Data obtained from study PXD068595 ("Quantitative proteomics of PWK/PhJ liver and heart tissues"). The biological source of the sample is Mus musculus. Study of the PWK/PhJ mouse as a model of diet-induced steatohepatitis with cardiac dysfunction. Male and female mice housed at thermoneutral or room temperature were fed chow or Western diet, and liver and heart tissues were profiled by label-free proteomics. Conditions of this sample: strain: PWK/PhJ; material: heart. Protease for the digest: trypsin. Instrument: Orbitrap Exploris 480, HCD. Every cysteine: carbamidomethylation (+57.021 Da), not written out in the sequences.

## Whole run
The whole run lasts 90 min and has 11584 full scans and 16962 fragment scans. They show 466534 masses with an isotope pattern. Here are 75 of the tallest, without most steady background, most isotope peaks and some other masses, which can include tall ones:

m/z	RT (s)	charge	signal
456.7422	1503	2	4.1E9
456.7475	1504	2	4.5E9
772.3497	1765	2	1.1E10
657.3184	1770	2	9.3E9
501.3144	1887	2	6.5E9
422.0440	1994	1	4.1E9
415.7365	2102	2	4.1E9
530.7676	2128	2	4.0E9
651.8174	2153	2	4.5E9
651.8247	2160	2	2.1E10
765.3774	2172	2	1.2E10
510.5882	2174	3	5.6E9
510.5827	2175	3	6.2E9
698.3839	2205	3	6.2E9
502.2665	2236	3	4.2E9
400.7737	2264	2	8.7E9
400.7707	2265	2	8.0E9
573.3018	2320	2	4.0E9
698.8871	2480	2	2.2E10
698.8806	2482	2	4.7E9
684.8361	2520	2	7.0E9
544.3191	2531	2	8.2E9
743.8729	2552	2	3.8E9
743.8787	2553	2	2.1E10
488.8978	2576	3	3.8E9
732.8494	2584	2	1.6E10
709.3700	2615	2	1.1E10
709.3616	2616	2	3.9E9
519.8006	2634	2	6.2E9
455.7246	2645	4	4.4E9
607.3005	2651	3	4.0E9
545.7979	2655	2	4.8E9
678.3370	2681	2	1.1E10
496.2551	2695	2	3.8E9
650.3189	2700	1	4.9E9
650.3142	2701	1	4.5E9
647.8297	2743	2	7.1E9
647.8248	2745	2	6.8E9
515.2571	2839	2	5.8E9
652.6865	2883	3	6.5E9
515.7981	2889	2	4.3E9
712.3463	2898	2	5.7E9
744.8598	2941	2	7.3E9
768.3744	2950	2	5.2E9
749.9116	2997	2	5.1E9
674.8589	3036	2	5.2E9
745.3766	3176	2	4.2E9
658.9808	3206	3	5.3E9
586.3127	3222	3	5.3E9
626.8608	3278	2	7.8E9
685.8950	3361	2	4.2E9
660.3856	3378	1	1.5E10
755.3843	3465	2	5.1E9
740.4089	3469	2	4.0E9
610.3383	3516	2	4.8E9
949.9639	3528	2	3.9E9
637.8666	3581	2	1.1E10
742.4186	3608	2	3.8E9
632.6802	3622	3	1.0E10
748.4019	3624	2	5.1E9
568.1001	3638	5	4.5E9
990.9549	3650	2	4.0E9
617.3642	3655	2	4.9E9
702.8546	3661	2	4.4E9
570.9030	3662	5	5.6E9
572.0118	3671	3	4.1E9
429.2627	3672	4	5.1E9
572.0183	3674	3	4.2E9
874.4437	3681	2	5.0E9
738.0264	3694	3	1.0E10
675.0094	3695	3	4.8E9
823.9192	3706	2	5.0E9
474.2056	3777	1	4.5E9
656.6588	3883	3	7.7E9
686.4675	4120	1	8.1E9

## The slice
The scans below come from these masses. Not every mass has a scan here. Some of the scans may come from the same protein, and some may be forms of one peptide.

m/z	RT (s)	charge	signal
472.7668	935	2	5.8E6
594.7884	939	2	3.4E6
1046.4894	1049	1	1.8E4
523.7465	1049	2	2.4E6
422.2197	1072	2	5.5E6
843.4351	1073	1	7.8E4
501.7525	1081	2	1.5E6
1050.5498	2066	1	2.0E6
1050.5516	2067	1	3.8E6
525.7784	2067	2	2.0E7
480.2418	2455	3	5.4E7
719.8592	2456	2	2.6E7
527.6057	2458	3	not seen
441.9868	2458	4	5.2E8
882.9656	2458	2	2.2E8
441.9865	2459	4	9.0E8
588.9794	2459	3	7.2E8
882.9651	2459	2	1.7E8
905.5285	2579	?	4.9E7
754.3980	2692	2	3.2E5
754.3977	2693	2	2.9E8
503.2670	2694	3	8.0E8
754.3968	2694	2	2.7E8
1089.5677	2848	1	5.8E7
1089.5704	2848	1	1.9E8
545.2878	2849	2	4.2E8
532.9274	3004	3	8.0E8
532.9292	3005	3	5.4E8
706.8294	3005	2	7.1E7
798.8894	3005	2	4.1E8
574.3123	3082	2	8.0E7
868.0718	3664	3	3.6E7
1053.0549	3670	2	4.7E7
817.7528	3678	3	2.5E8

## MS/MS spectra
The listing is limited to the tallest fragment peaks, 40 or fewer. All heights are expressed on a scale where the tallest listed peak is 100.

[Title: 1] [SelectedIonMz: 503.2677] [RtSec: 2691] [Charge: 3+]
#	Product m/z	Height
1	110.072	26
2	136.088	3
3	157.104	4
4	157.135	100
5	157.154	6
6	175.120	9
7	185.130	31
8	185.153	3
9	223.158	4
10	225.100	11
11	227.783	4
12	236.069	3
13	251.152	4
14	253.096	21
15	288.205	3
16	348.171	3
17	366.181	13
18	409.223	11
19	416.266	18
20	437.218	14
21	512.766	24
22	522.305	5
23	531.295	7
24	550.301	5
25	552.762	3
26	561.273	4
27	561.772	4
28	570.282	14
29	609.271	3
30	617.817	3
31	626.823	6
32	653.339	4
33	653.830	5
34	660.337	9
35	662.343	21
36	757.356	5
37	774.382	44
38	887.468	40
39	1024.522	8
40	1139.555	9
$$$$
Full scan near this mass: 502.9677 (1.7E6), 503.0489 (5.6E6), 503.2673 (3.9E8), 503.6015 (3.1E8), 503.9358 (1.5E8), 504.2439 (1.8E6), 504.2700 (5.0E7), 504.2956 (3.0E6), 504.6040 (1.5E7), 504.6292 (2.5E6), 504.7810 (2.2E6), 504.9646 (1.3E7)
Annotation: 175.120 [y1] | 288.205 [y2] | 416.266 [y3] | 531.295 [y4] | 660.337 [y5] | 774.382 [y6] | 887.468 [y7] | 1024.522 [y8] | 512.766 [y8++] | 1139.555 [y9] | 570.282 [y9++] | 626.823 [y10++] | 662.343 [y11++] | 185.130 [b2] | 757.356 [y6-NH3] | 561.273 [y9-H2O++] | 561.772 [y9-NH3++] | 617.817 [y10-H2O++] | 653.339 [y11-H2O++] | 653.830 [y11-NH3++] | 157.135 [a2] | 223.158 [int. HL-CO] | 225.100 [int. DH-CO] | 251.152 [int. HL] | 253.096 [int. DH] | 366.181 [int. IDH] | 437.218 [int. AIDH] | 110.072 [imm H]
Interpretation: ALAIDHLNEDQLR, 99%

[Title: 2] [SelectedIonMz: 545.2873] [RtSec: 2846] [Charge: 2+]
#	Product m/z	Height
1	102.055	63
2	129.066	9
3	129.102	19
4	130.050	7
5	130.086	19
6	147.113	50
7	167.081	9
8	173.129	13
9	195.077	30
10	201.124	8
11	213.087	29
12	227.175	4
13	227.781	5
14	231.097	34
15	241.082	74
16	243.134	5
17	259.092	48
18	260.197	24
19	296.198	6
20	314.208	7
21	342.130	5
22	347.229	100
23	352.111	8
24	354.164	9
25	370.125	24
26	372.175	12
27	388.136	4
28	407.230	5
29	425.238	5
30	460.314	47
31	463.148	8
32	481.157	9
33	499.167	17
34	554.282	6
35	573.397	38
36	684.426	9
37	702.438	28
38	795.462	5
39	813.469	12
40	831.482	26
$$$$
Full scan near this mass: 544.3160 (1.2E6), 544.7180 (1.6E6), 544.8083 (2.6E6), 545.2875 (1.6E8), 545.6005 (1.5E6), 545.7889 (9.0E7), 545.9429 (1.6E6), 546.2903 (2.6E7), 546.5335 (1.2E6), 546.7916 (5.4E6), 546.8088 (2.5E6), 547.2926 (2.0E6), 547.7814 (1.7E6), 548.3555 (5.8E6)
Annotation: 147.113 [y1] | 260.197 [y2] | 347.229 [y3] | 460.314 [y4] | 573.397 [y5] | 702.438 [y6] | 831.482 [y7] | 259.092 [b2] | 388.136 [b3] | 129.102 [y1-H2O] | 130.086 [y1-NH3] | 684.426 [y6-H2O] | 813.469 [y7-H2O] | 241.082 [b2-H2O] | 370.125 [b3-H2O] | 499.167 [b4-H2O] | 102.055 [a1] | 231.097 [a2] | 173.129 [int. IS-CO] | 201.124 [int. IS] | 227.175 [int. LI] | 243.134 [int. EL] | 296.198 [int. LIS-H2O] | 314.208 [int. LIS] | 354.164 [int. EEL-H2O] | 372.175 [int. EEL]
Interpretation: EEEELISLK, 99%

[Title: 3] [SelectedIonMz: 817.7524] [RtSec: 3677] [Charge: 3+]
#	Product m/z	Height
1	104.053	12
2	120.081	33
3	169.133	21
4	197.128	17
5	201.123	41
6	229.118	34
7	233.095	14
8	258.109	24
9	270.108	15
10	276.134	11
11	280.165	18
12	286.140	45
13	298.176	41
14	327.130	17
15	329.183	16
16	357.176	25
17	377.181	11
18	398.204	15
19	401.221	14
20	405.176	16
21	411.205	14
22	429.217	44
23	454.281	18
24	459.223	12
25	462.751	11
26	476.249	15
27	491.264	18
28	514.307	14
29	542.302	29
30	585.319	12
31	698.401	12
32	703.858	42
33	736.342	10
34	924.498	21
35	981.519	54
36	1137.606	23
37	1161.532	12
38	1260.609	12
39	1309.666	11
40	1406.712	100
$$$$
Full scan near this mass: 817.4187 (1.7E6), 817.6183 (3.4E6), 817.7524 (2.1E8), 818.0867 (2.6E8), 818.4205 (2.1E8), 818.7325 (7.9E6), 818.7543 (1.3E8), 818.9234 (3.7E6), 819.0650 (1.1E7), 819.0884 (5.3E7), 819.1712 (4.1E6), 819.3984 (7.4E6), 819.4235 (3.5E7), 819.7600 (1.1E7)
Annotation: 454.281 [y4] | 585.319 [y5] | 698.401 [y6] | 924.498 [y8] | 462.751 [y8++] | 981.519 [y9] | 491.264 [y9++] | 1137.606 [y11] | 1309.666 [y13] | 1406.712 [y14] | 703.858 [y14++] | 229.118 [b2] | 286.140 [b3] | 357.176 [b4] | 201.123 [a2] | 329.183 [a4] | 169.133 [int. PV-CO] | 197.128 [int. PV] | 233.095 [int. TM] | 258.109 [int. EGA] | 270.108 [int. PGD] | 276.134 [int. GAF] | 280.165 [int. PVT-H2O] | 298.176 [int. PVT] | 327.130 [int. PGDG] | 405.176 [int. EGAF] | 429.217 [int. PVTM] | 542.302 [int. PVTML] | 104.053 [imm M] | 120.081 [imm F]
Interpretation: VEGAFPVTMLPGDGVGPELMHAVK, 90%

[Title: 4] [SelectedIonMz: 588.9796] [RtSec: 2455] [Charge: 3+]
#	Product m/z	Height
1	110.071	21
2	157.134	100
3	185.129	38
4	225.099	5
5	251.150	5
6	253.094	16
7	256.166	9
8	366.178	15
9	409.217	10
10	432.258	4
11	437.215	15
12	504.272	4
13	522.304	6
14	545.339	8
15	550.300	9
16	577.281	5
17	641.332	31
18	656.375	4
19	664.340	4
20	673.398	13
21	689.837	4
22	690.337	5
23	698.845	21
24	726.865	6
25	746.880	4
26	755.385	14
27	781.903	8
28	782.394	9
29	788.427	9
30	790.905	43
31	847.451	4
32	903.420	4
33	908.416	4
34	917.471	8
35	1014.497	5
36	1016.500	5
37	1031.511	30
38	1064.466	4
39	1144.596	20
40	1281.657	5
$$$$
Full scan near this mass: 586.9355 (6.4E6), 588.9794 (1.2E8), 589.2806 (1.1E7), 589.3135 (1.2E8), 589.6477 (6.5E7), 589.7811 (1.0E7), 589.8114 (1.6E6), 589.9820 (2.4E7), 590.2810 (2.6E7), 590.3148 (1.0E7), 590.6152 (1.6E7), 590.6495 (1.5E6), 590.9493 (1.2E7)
Relative to scan 1, this peptide measures about 257.14 Da heavier. Recurring here: scan 1's b2. Shifted by that mass: scan 1's y1 to 432.258 (y3 here), y2 to 545.339 (y4 here), y3 to 673.398 (y5 here), y4 to 788.427 (y6 here), y5 to 917.471 (y7 here).
Annotation: 432.258 [y3] | 545.339 [y4] | 673.398 [y5] | 788.427 [y6] | 917.471 [y7] | 1031.511 [y8] | 1144.596 [y9] | 1281.657 [y10] | 641.332 [y10++] | 698.845 [y11++] | 755.385 [y12++] | 790.905 [y13++] | 847.451 [y14++] | 185.129 [b2] | 256.166 [b3] | 656.375 [y5-NH3] | 689.837 [y11-H2O++] | 690.337 [y11-NH3++] | 746.880 [y12-NH3++] | 781.903 [y13-H2O++] | 782.394 [y13-NH3++] | 157.134 [a2] | 225.099 [int. DH-CO] | 251.150 [int. HL] | 253.094 [int. DH] | 366.178 [int. IDH] | 437.215 [int. AIDH] | 110.071 [imm H]
Interpretation: ALAIDHLNEDQLREK, 99%

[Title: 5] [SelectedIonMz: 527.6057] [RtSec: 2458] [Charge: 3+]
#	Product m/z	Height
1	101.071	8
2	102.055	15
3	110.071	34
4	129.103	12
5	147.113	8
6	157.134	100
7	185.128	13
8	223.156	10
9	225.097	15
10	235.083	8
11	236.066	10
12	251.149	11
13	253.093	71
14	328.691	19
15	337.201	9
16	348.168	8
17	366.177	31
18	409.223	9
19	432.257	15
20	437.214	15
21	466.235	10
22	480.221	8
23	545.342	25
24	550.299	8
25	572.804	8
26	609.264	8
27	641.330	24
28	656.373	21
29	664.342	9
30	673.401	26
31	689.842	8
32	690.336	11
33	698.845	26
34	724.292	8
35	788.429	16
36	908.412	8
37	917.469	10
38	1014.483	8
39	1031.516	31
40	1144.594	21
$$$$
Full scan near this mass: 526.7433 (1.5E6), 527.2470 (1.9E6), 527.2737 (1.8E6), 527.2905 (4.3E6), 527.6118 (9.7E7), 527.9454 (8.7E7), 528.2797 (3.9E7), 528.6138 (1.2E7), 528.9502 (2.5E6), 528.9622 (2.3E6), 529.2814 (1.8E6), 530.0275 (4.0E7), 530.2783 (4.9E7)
Against scan 4, this peptide measures about 184.12 Da lighter. Shared peaks include that scan's y4, y5, y6, y7, y8, y9, y10++ and y11++.
Annotation: 147.113 [y1] | 432.257 [y3] | 545.342 [y4] | 673.401 [y5] | 337.201 [y5++] | 788.429 [y6] | 917.469 [y7] | 1031.516 [y8] | 1144.594 [y9] | 572.804 [y9++] | 641.330 [y10++] | 698.845 [y11++] | 466.235 [y11+++] | 185.128 [b2] | 437.214 [b4] | 550.299 [b5] | 664.342 [b6] | 908.412 [b8] | 129.103 [y1-H2O] | 656.373 [y5-NH3] | 328.691 [y5-NH3++] | 1014.483 [y8-NH3] | 689.842 [y11-H2O++] | 690.336 [y11-NH3++] | 157.134 [a2] | 409.223 [a4] | 223.156 [int. HL-CO] | 225.097 [int. DH-CO] | 251.149 [int. HL] | 253.093 [int. DH] | 366.177 [int. IDH] | 480.221 [int. DHLN] | 101.071 [imm Q] | 102.055 [imm E] | 110.071 [imm H]
Interpretation: AIDHLNEDQLREK, 99%

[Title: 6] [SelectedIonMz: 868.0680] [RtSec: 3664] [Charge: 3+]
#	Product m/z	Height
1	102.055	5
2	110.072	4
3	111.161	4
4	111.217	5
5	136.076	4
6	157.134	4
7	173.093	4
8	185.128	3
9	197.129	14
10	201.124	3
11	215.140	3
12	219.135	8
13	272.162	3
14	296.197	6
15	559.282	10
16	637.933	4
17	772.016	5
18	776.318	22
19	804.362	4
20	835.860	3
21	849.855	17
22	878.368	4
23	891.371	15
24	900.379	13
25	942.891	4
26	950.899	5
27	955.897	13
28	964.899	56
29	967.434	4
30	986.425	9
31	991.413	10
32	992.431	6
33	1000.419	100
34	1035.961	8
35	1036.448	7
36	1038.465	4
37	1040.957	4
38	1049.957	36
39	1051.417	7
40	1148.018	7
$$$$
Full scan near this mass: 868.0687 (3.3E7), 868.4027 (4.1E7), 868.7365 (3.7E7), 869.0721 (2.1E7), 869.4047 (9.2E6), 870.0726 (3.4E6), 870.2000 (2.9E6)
Annotation: 219.135 [y2] | 559.282 [b5] | 804.362 [b8] | 967.434 [b9] | 1038.465 [b10] | 776.318 [b14++] | 849.855 [b15++] | 900.379 [b16++] | 964.899 [b17++] | 1000.419 [b18++] | 1049.957 [b19++] | 201.124 [y2-H2O] | 272.162 [y3-H2O] | 891.371 [b16-H2O++] | 955.897 [b17-H2O++] | 991.413 [b18-H2O++] | 1040.957 [b19-H2O++] | 1148.018 [b21-H2O++] | 157.134 [int. AL-CO] | 173.093 [int. AT] | 185.128 [int. AL] | 197.129 [int. IT-H2O] | 215.140 [int. IT] | 102.055 [imm E] | 110.072 [imm H] | 136.076 [imm Y]
Interpretation: VRTSDMGGYATCHDFTEAVITALS, 90%

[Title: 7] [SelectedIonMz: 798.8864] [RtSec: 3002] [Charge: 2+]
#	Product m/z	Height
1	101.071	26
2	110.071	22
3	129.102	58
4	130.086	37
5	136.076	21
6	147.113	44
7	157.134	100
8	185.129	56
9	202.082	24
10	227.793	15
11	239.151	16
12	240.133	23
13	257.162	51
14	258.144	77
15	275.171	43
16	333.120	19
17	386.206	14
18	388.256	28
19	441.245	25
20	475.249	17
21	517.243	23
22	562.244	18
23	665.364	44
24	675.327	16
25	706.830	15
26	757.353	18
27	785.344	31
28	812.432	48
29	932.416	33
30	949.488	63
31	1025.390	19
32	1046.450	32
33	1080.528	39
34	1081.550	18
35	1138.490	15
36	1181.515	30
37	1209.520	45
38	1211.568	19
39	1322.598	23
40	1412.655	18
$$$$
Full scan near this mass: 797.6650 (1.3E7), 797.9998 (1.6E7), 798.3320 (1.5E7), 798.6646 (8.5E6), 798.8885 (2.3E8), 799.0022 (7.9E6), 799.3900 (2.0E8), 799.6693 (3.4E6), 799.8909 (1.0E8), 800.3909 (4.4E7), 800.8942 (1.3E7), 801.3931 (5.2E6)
Annotation: 147.113 [y1] | 275.171 [y2] | 388.256 [y3] | 665.364 [y6] | 812.432 [y7] | 949.488 [y8] | 475.249 [y8++] | 1080.528 [y9] | 1211.568 [y10] | 1412.655 [y12] | 706.830 [y12++] | 185.129 [b2] | 386.206 [b4] | 517.243 [b5] | 785.344 [b7] | 932.416 [b8] | 1046.450 [b10] | 1209.520 [b11] | 1322.598 [b12] | 129.102 [y1-H2O] | 130.086 [y1-NH3] | 257.162 [y2-H2O] | 258.144 [y2-NH3] | 157.134 [a2] | 757.353 [a7] | 202.082 [int. SN] | 333.120 [int. SNM] | 101.071 [imm Q] | 110.071 [imm H] | 136.076 [imm Y]
Interpretation: ALSNMMHFGGYIQK, 99%

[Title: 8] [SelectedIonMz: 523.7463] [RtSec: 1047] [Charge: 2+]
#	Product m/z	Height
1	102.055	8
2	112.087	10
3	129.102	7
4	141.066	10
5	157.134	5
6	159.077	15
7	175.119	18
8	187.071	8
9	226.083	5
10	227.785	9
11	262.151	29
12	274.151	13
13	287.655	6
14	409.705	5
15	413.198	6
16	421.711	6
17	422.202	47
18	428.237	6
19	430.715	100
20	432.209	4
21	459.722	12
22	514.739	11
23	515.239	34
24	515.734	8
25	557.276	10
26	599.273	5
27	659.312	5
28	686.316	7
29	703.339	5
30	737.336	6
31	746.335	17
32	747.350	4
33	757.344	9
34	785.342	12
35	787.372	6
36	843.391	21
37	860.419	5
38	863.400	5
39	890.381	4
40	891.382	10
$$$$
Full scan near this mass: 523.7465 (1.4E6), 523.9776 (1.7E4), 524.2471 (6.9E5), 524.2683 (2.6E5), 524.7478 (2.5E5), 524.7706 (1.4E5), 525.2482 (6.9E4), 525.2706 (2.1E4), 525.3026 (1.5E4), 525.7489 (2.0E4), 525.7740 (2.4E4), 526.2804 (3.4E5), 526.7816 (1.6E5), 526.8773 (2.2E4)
Annotation: 175.119 [y1] | 262.151 [y2] | 274.151 [y4++] | 860.419 [y7] | 430.715 [y7++] | 187.071 [b2] | 785.342 [b7] | 659.312 [y5-NH3] | 746.335 [y6-NH3] | 843.391 [y7-NH3] | 421.711 [y7-H2O++] | 422.202 [y7-NH3++] | 159.077 [a2] | 757.344 [a7] | 514.739 [parent-H2O++] | 102.055 [imm E] | 112.087 [imm R-NH3]
Interpretation: GEPSERESR, 95%

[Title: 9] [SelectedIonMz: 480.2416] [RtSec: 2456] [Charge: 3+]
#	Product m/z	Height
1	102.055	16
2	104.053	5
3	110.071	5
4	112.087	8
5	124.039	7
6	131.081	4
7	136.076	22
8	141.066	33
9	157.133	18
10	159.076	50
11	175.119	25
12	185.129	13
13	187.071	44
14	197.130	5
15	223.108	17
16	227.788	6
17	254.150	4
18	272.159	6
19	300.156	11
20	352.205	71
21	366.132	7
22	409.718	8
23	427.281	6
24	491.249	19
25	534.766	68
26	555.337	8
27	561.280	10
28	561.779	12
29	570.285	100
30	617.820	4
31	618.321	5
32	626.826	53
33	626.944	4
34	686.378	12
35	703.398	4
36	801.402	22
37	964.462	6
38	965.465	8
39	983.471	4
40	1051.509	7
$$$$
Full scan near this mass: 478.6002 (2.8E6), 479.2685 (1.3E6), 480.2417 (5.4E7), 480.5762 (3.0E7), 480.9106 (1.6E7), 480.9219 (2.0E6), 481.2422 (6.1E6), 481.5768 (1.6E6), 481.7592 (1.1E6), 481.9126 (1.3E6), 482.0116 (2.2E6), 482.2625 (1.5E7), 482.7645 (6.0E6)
Annotation: 175.119 [y1] | 703.398 [y5] | 352.205 [y5++] | 409.718 [y6++] | 491.249 [y7++] | 534.766 [y8++] | 570.285 [y9++] | 626.826 [y10++] | 187.071 [b2] | 300.156 [b3] | 427.281 [y3-NH3] | 555.337 [y4-NH3] | 686.378 [y5-NH3] | 801.402 [y6-NH3] | 964.462 [y7-NH3] | 561.280 [y9-H2O++] | 617.820 [y10-H2O++] | 159.076 [a2] | 272.159 [a3] | 157.133 [int. LA-CO] | 185.129 [int. LA] | 366.132 [int. SYD] | 102.055 [imm E] | 104.053 [imm M] | 112.087 [imm R-NH3] | 136.076 [imm Y] | 561.779 [y9-H2O++ isotope] | 618.321 [y10-H2O++ isotope]
Interpretation: GELASYDMQLRR, 99%

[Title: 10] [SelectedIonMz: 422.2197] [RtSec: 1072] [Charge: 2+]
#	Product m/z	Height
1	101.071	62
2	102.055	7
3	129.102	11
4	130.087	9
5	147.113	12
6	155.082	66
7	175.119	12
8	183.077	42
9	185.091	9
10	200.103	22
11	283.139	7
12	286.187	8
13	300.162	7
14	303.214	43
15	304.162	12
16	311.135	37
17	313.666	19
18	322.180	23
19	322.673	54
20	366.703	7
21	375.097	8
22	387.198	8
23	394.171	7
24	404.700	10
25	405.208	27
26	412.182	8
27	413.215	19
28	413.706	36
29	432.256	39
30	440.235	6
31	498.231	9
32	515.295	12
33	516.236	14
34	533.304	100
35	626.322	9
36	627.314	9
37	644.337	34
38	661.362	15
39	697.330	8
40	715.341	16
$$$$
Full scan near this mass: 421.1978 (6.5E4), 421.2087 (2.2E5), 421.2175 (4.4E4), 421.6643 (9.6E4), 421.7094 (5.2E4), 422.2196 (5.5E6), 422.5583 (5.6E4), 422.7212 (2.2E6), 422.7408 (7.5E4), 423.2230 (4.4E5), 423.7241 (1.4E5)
Annotation: 147.113 [y1] | 303.214 [y2] | 432.256 [y3] | 533.304 [y4] | 661.362 [y5] | 366.703 [y6++] | 183.077 [b2] | 311.135 [b3] | 412.182 [b4] | 697.330 [b6] | 129.102 [y1-H2O] | 130.087 [y1-NH3] | 286.187 [y2-NH3] | 515.295 [y4-H2O] | 644.337 [y5-NH3] | 322.180 [y5-H2O++] | 322.673 [y5-NH3++] | 394.171 [b4-H2O] | 155.082 [a2] | 283.139 [a3] | 413.215 [parent-H2O++] | 413.706 [parent-NH3++] | 200.103 [int. AQ] | 387.198 [int. TER] | 101.071 [imm Q] | 102.055 [imm E]
Interpretation: (pyro)-QAQTERK, 99%

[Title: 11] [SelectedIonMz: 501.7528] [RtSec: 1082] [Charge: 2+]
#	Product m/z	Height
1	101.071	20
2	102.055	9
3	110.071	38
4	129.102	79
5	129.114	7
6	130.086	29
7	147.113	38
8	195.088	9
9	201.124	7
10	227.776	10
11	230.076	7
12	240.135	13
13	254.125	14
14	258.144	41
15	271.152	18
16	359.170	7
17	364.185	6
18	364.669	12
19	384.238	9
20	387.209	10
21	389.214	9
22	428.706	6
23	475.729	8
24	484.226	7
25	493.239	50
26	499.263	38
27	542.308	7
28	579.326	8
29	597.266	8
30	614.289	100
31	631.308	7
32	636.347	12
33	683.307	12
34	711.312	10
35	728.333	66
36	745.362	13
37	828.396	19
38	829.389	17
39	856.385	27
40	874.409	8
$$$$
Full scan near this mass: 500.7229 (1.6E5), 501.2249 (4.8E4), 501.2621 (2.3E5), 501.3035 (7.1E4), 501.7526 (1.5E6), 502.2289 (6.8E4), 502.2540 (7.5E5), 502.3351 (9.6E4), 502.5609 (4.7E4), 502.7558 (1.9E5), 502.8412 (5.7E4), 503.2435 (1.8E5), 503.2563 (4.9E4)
Annotation: 147.113 [y1] | 389.214 [y3] | 271.152 [b2] | 384.238 [b3] | 499.263 [b4] | 614.289 [b5] | 728.333 [b6] | 364.669 [b6++] | 856.385 [b7] | 428.706 [b7++] | 129.102 [y1-H2O] | 130.086 [y1-NH3] | 258.144 [y2-NH3] | 254.125 [b2-NH3] | 597.266 [b5-NH3] | 711.312 [b6-NH3] | 828.396 [a7] | 493.239 [parent-NH3++] | 230.076 [int. DN] | 101.071 [imm Q] | 129.114 [imm R]
Interpretation: NRIN(deam)DNQK, 98%

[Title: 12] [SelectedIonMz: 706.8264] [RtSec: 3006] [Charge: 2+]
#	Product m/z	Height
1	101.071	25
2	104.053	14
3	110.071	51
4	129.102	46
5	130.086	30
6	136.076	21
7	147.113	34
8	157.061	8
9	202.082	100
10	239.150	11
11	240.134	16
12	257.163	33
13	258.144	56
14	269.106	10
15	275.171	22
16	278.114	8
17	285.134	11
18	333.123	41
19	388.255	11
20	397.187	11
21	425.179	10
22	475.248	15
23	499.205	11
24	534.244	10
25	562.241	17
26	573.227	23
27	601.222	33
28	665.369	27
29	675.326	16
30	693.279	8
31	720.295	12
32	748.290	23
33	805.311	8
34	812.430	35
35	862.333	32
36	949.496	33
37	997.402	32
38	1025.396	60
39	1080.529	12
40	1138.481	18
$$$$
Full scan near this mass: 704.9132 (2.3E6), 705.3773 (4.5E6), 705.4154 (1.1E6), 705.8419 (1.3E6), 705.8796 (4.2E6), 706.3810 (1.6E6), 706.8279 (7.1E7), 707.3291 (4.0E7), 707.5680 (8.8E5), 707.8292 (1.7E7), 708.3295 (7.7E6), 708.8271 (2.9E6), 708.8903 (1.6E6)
Against scan 7, the neutral mass is about 184.12 Da lighter. The two peak together, so the shorter may have broken off the longer in the ion source. Recurring here: that scan's y1, y2, y3, y7, y8, y8++ and y9. Moved by the same mass: that scan's b4 to 202.082 (b2 here), b5 to 333.123 (b3 here), b7 to 601.222 (b5 here), b8 to 748.290 (b6 here), b10 to 862.333 (b8 here).
Annotation: 147.113 [y1] | 275.171 [y2] | 388.255 [y3] | 812.430 [y7] | 949.496 [y8] | 475.248 [y8++] | 1080.529 [y9] | 202.082 [b2] | 333.123 [b3] | 601.222 [b5] | 748.290 [b6] | 805.311 [b7] | 862.333 [b8] | 1025.396 [b9] | 1138.481 [b10] | 129.102 [y1-H2O] | 130.086 [y1-NH3] | 257.163 [y2-H2O] | 258.144 [y2-NH3] | 573.227 [a5] | 720.295 [a6] | 997.402 [a9] | 269.106 [int. MH] | 278.114 [int. GGY] | 285.134 [int. HF] | 425.179 [int. FGGY] | 101.071 [imm Q] | 104.053 [imm M] | 110.071 [imm H] | 136.076 [imm Y]
Interpretation: SNMMHFGGYIQK, 99%

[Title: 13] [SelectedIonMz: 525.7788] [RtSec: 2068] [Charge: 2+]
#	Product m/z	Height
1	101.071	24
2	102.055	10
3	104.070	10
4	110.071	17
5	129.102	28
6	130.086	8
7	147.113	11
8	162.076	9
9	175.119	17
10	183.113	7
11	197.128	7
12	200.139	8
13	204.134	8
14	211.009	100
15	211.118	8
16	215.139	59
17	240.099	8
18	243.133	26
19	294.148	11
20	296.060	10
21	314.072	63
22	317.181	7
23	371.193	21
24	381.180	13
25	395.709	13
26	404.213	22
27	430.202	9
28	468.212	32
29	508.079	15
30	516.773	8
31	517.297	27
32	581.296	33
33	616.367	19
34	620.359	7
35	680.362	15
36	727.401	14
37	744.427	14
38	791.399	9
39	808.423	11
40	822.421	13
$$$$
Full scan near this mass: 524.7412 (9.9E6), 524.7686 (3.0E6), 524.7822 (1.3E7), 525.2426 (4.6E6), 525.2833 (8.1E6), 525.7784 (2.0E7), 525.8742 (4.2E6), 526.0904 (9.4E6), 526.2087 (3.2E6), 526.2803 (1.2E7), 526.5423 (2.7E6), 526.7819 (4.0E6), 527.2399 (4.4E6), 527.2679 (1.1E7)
Annotation: 147.113 [y1] | 294.148 [y2] | 381.180 [y3] | 468.212 [y4] | 581.296 [y5] | 680.362 [y6] | 808.423 [y7] | 243.133 [b2] | 371.193 [b3] | 129.102 [y1-H2O] | 130.086 [y1-NH3] | 317.181 [y3-CH4SO] | 404.213 [y4-CH4SO] | 517.297 [y5-CH4SO] | 616.367 [y6-CH4SO] | 744.427 [y7-CH4SO] | 791.399 [y7-NH3] | 395.709 [y7-H2O++] | 215.139 [a2] | 516.773 [parent-H2O++] | 101.071 [imm Q] | 102.055 [imm E]
Interpretation: LEQVLSSM(ox)K, 99%

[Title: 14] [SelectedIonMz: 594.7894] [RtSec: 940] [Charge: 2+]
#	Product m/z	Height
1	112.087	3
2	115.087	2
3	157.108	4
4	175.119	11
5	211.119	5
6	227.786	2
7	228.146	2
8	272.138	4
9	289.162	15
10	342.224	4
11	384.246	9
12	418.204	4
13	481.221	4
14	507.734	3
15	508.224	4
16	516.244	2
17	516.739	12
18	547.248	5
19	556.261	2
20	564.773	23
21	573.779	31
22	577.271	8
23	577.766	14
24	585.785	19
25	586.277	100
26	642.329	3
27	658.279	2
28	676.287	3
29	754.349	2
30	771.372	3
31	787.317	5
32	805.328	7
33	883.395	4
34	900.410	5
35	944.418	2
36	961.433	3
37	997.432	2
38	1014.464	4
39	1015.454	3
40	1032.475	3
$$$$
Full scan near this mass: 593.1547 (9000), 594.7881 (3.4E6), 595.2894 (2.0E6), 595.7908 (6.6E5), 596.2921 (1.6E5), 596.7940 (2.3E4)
Annotation: 175.119 [y1] | 289.162 [y2] | 418.204 [y3] | 547.248 [y4] | 676.287 [y5] | 805.328 [y6] | 961.433 [y7] | 481.221 [y7++] | 228.146 [b2] | 384.246 [b3] | 642.329 [b5] | 771.372 [b6] | 900.410 [b7] | 1014.464 [b8] | 507.734 [b8++] | 157.108 [y1-H2O] | 272.138 [y2-NH3] | 658.279 [y5-H2O] | 787.317 [y6-H2O] | 944.418 [y7-NH3] | 211.119 [b2-NH3] | 754.349 [b6-NH3] | 883.395 [b7-NH3] | 997.432 [b8-NH3] | 585.785 [parent-H2O++] | 586.277 [parent-NH3++] | 112.087 [imm R-NH3]
Interpretation: ARREEEENR, 99%

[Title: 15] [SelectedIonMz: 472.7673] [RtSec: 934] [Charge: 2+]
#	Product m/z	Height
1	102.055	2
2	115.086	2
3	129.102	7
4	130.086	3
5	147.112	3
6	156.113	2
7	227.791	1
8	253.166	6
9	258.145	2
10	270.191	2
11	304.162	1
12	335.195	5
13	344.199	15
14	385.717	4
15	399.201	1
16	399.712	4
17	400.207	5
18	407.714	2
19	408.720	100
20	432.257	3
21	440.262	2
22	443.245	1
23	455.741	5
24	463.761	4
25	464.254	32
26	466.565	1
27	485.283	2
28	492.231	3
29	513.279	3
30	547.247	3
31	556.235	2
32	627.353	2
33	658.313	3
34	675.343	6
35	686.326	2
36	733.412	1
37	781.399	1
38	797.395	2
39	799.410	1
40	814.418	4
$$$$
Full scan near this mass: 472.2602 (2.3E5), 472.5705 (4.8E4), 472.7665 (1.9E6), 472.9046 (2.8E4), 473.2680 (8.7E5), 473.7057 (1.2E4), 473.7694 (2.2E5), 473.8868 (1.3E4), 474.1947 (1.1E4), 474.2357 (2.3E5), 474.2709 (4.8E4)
Annotation: 147.112 [y1] | 432.257 [y3] | 675.343 [y5] | 270.191 [b2] | 513.279 [b4] | 335.195 [b5++] | 399.712 [b6++] | 129.102 [y1-H2O] | 130.086 [y1-NH3] | 258.145 [y2-H2O] | 658.313 [y5-NH3] | 814.418 [y6-NH3] | 407.714 [y6-NH3++] | 253.166 [b2-NH3] | 781.399 [b6-NH3] | 485.283 [a4] | 463.761 [parent-H2O++] | 464.254 [parent-NH3++] | 102.055 [imm E]
Interpretation: IRNEREK, 50%; alternatively something unlisted, 50%

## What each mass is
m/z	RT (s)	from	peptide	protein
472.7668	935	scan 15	IRNEREK (uncertain)	Tnnt2, if the peptide is right
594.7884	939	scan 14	ARREEEENR	Tnnt2
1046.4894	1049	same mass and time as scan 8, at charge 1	GEPSERESR	Gatd3
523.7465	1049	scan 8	GEPSERESR	Gatd3
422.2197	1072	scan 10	(pyro)-QAQTERK	Tnnt2
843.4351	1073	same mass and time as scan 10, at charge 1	(pyro)-QAQTERK	Tnnt2
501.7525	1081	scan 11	NRIN(deam)DNQK	Tnnt2
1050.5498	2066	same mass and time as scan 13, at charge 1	LEQVLSSM(ox)K	Idh3b
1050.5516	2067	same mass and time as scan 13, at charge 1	LEQVLSSM(ox)K	Idh3b
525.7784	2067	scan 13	LEQVLSSM(ox)K	Idh3b
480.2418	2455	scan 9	GELASYDMQLRR	Idh3b
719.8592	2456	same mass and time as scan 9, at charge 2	GELASYDMQLRR	Idh3b
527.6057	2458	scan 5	AIDHLNEDQLREK	Tnnt2
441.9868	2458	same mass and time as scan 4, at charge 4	ALAIDHLNEDQLREK	Tnnt2
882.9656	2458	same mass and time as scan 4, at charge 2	ALAIDHLNEDQLREK	Tnnt2
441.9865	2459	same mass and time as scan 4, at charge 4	ALAIDHLNEDQLREK	Tnnt2
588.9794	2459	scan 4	ALAIDHLNEDQLREK	Tnnt2
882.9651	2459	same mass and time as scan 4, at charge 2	ALAIDHLNEDQLREK	Tnnt2
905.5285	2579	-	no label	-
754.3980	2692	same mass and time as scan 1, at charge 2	ALAIDHLNEDQLR	Tnnt2
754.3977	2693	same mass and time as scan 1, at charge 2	ALAIDHLNEDQLR	Tnnt2
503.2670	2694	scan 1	ALAIDHLNEDQLR	Tnnt2
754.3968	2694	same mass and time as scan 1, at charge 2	ALAIDHLNEDQLR	Tnnt2
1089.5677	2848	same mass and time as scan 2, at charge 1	EEEELISLK	Tnnt2
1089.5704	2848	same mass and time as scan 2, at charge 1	EEEELISLK	Tnnt2
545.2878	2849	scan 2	EEEELISLK	Tnnt2
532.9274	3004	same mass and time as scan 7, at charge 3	ALSNMMHFGGYIQK	Tnnt2
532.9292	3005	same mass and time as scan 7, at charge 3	ALSNMMHFGGYIQK	Tnnt2
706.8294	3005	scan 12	SNMMHFGGYIQK	Tnnt2
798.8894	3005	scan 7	ALSNMMHFGGYIQK	Tnnt2
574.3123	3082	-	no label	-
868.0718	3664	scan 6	VRTSDMGGYATCHDFTEAVITALS	Idh3b
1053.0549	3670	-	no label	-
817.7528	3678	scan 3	VEGAFPVTMLPGDGVGPELMHAVK	Idh3b

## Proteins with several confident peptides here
- Scans 1, 2, 4, 5, 7, 10, 11, 12 and 14: 9 peptides of Troponin T, cardiac muscle (Tnnt2, P50752). These scans cover residues 129-137, 170-178, 190-210, 231-245 and 279-286 of its 301 residues. Scan 15 may belong here too.
- Scans 3, 6, 9 and 13: 4 peptides of Isocitrate dehydrogenase [NAD] subunit, mitochondrial (Idh3b, A0A668KL51). These scans cover residues 44-67, 96-104, 122-133 and 357-380 of its 380 residues.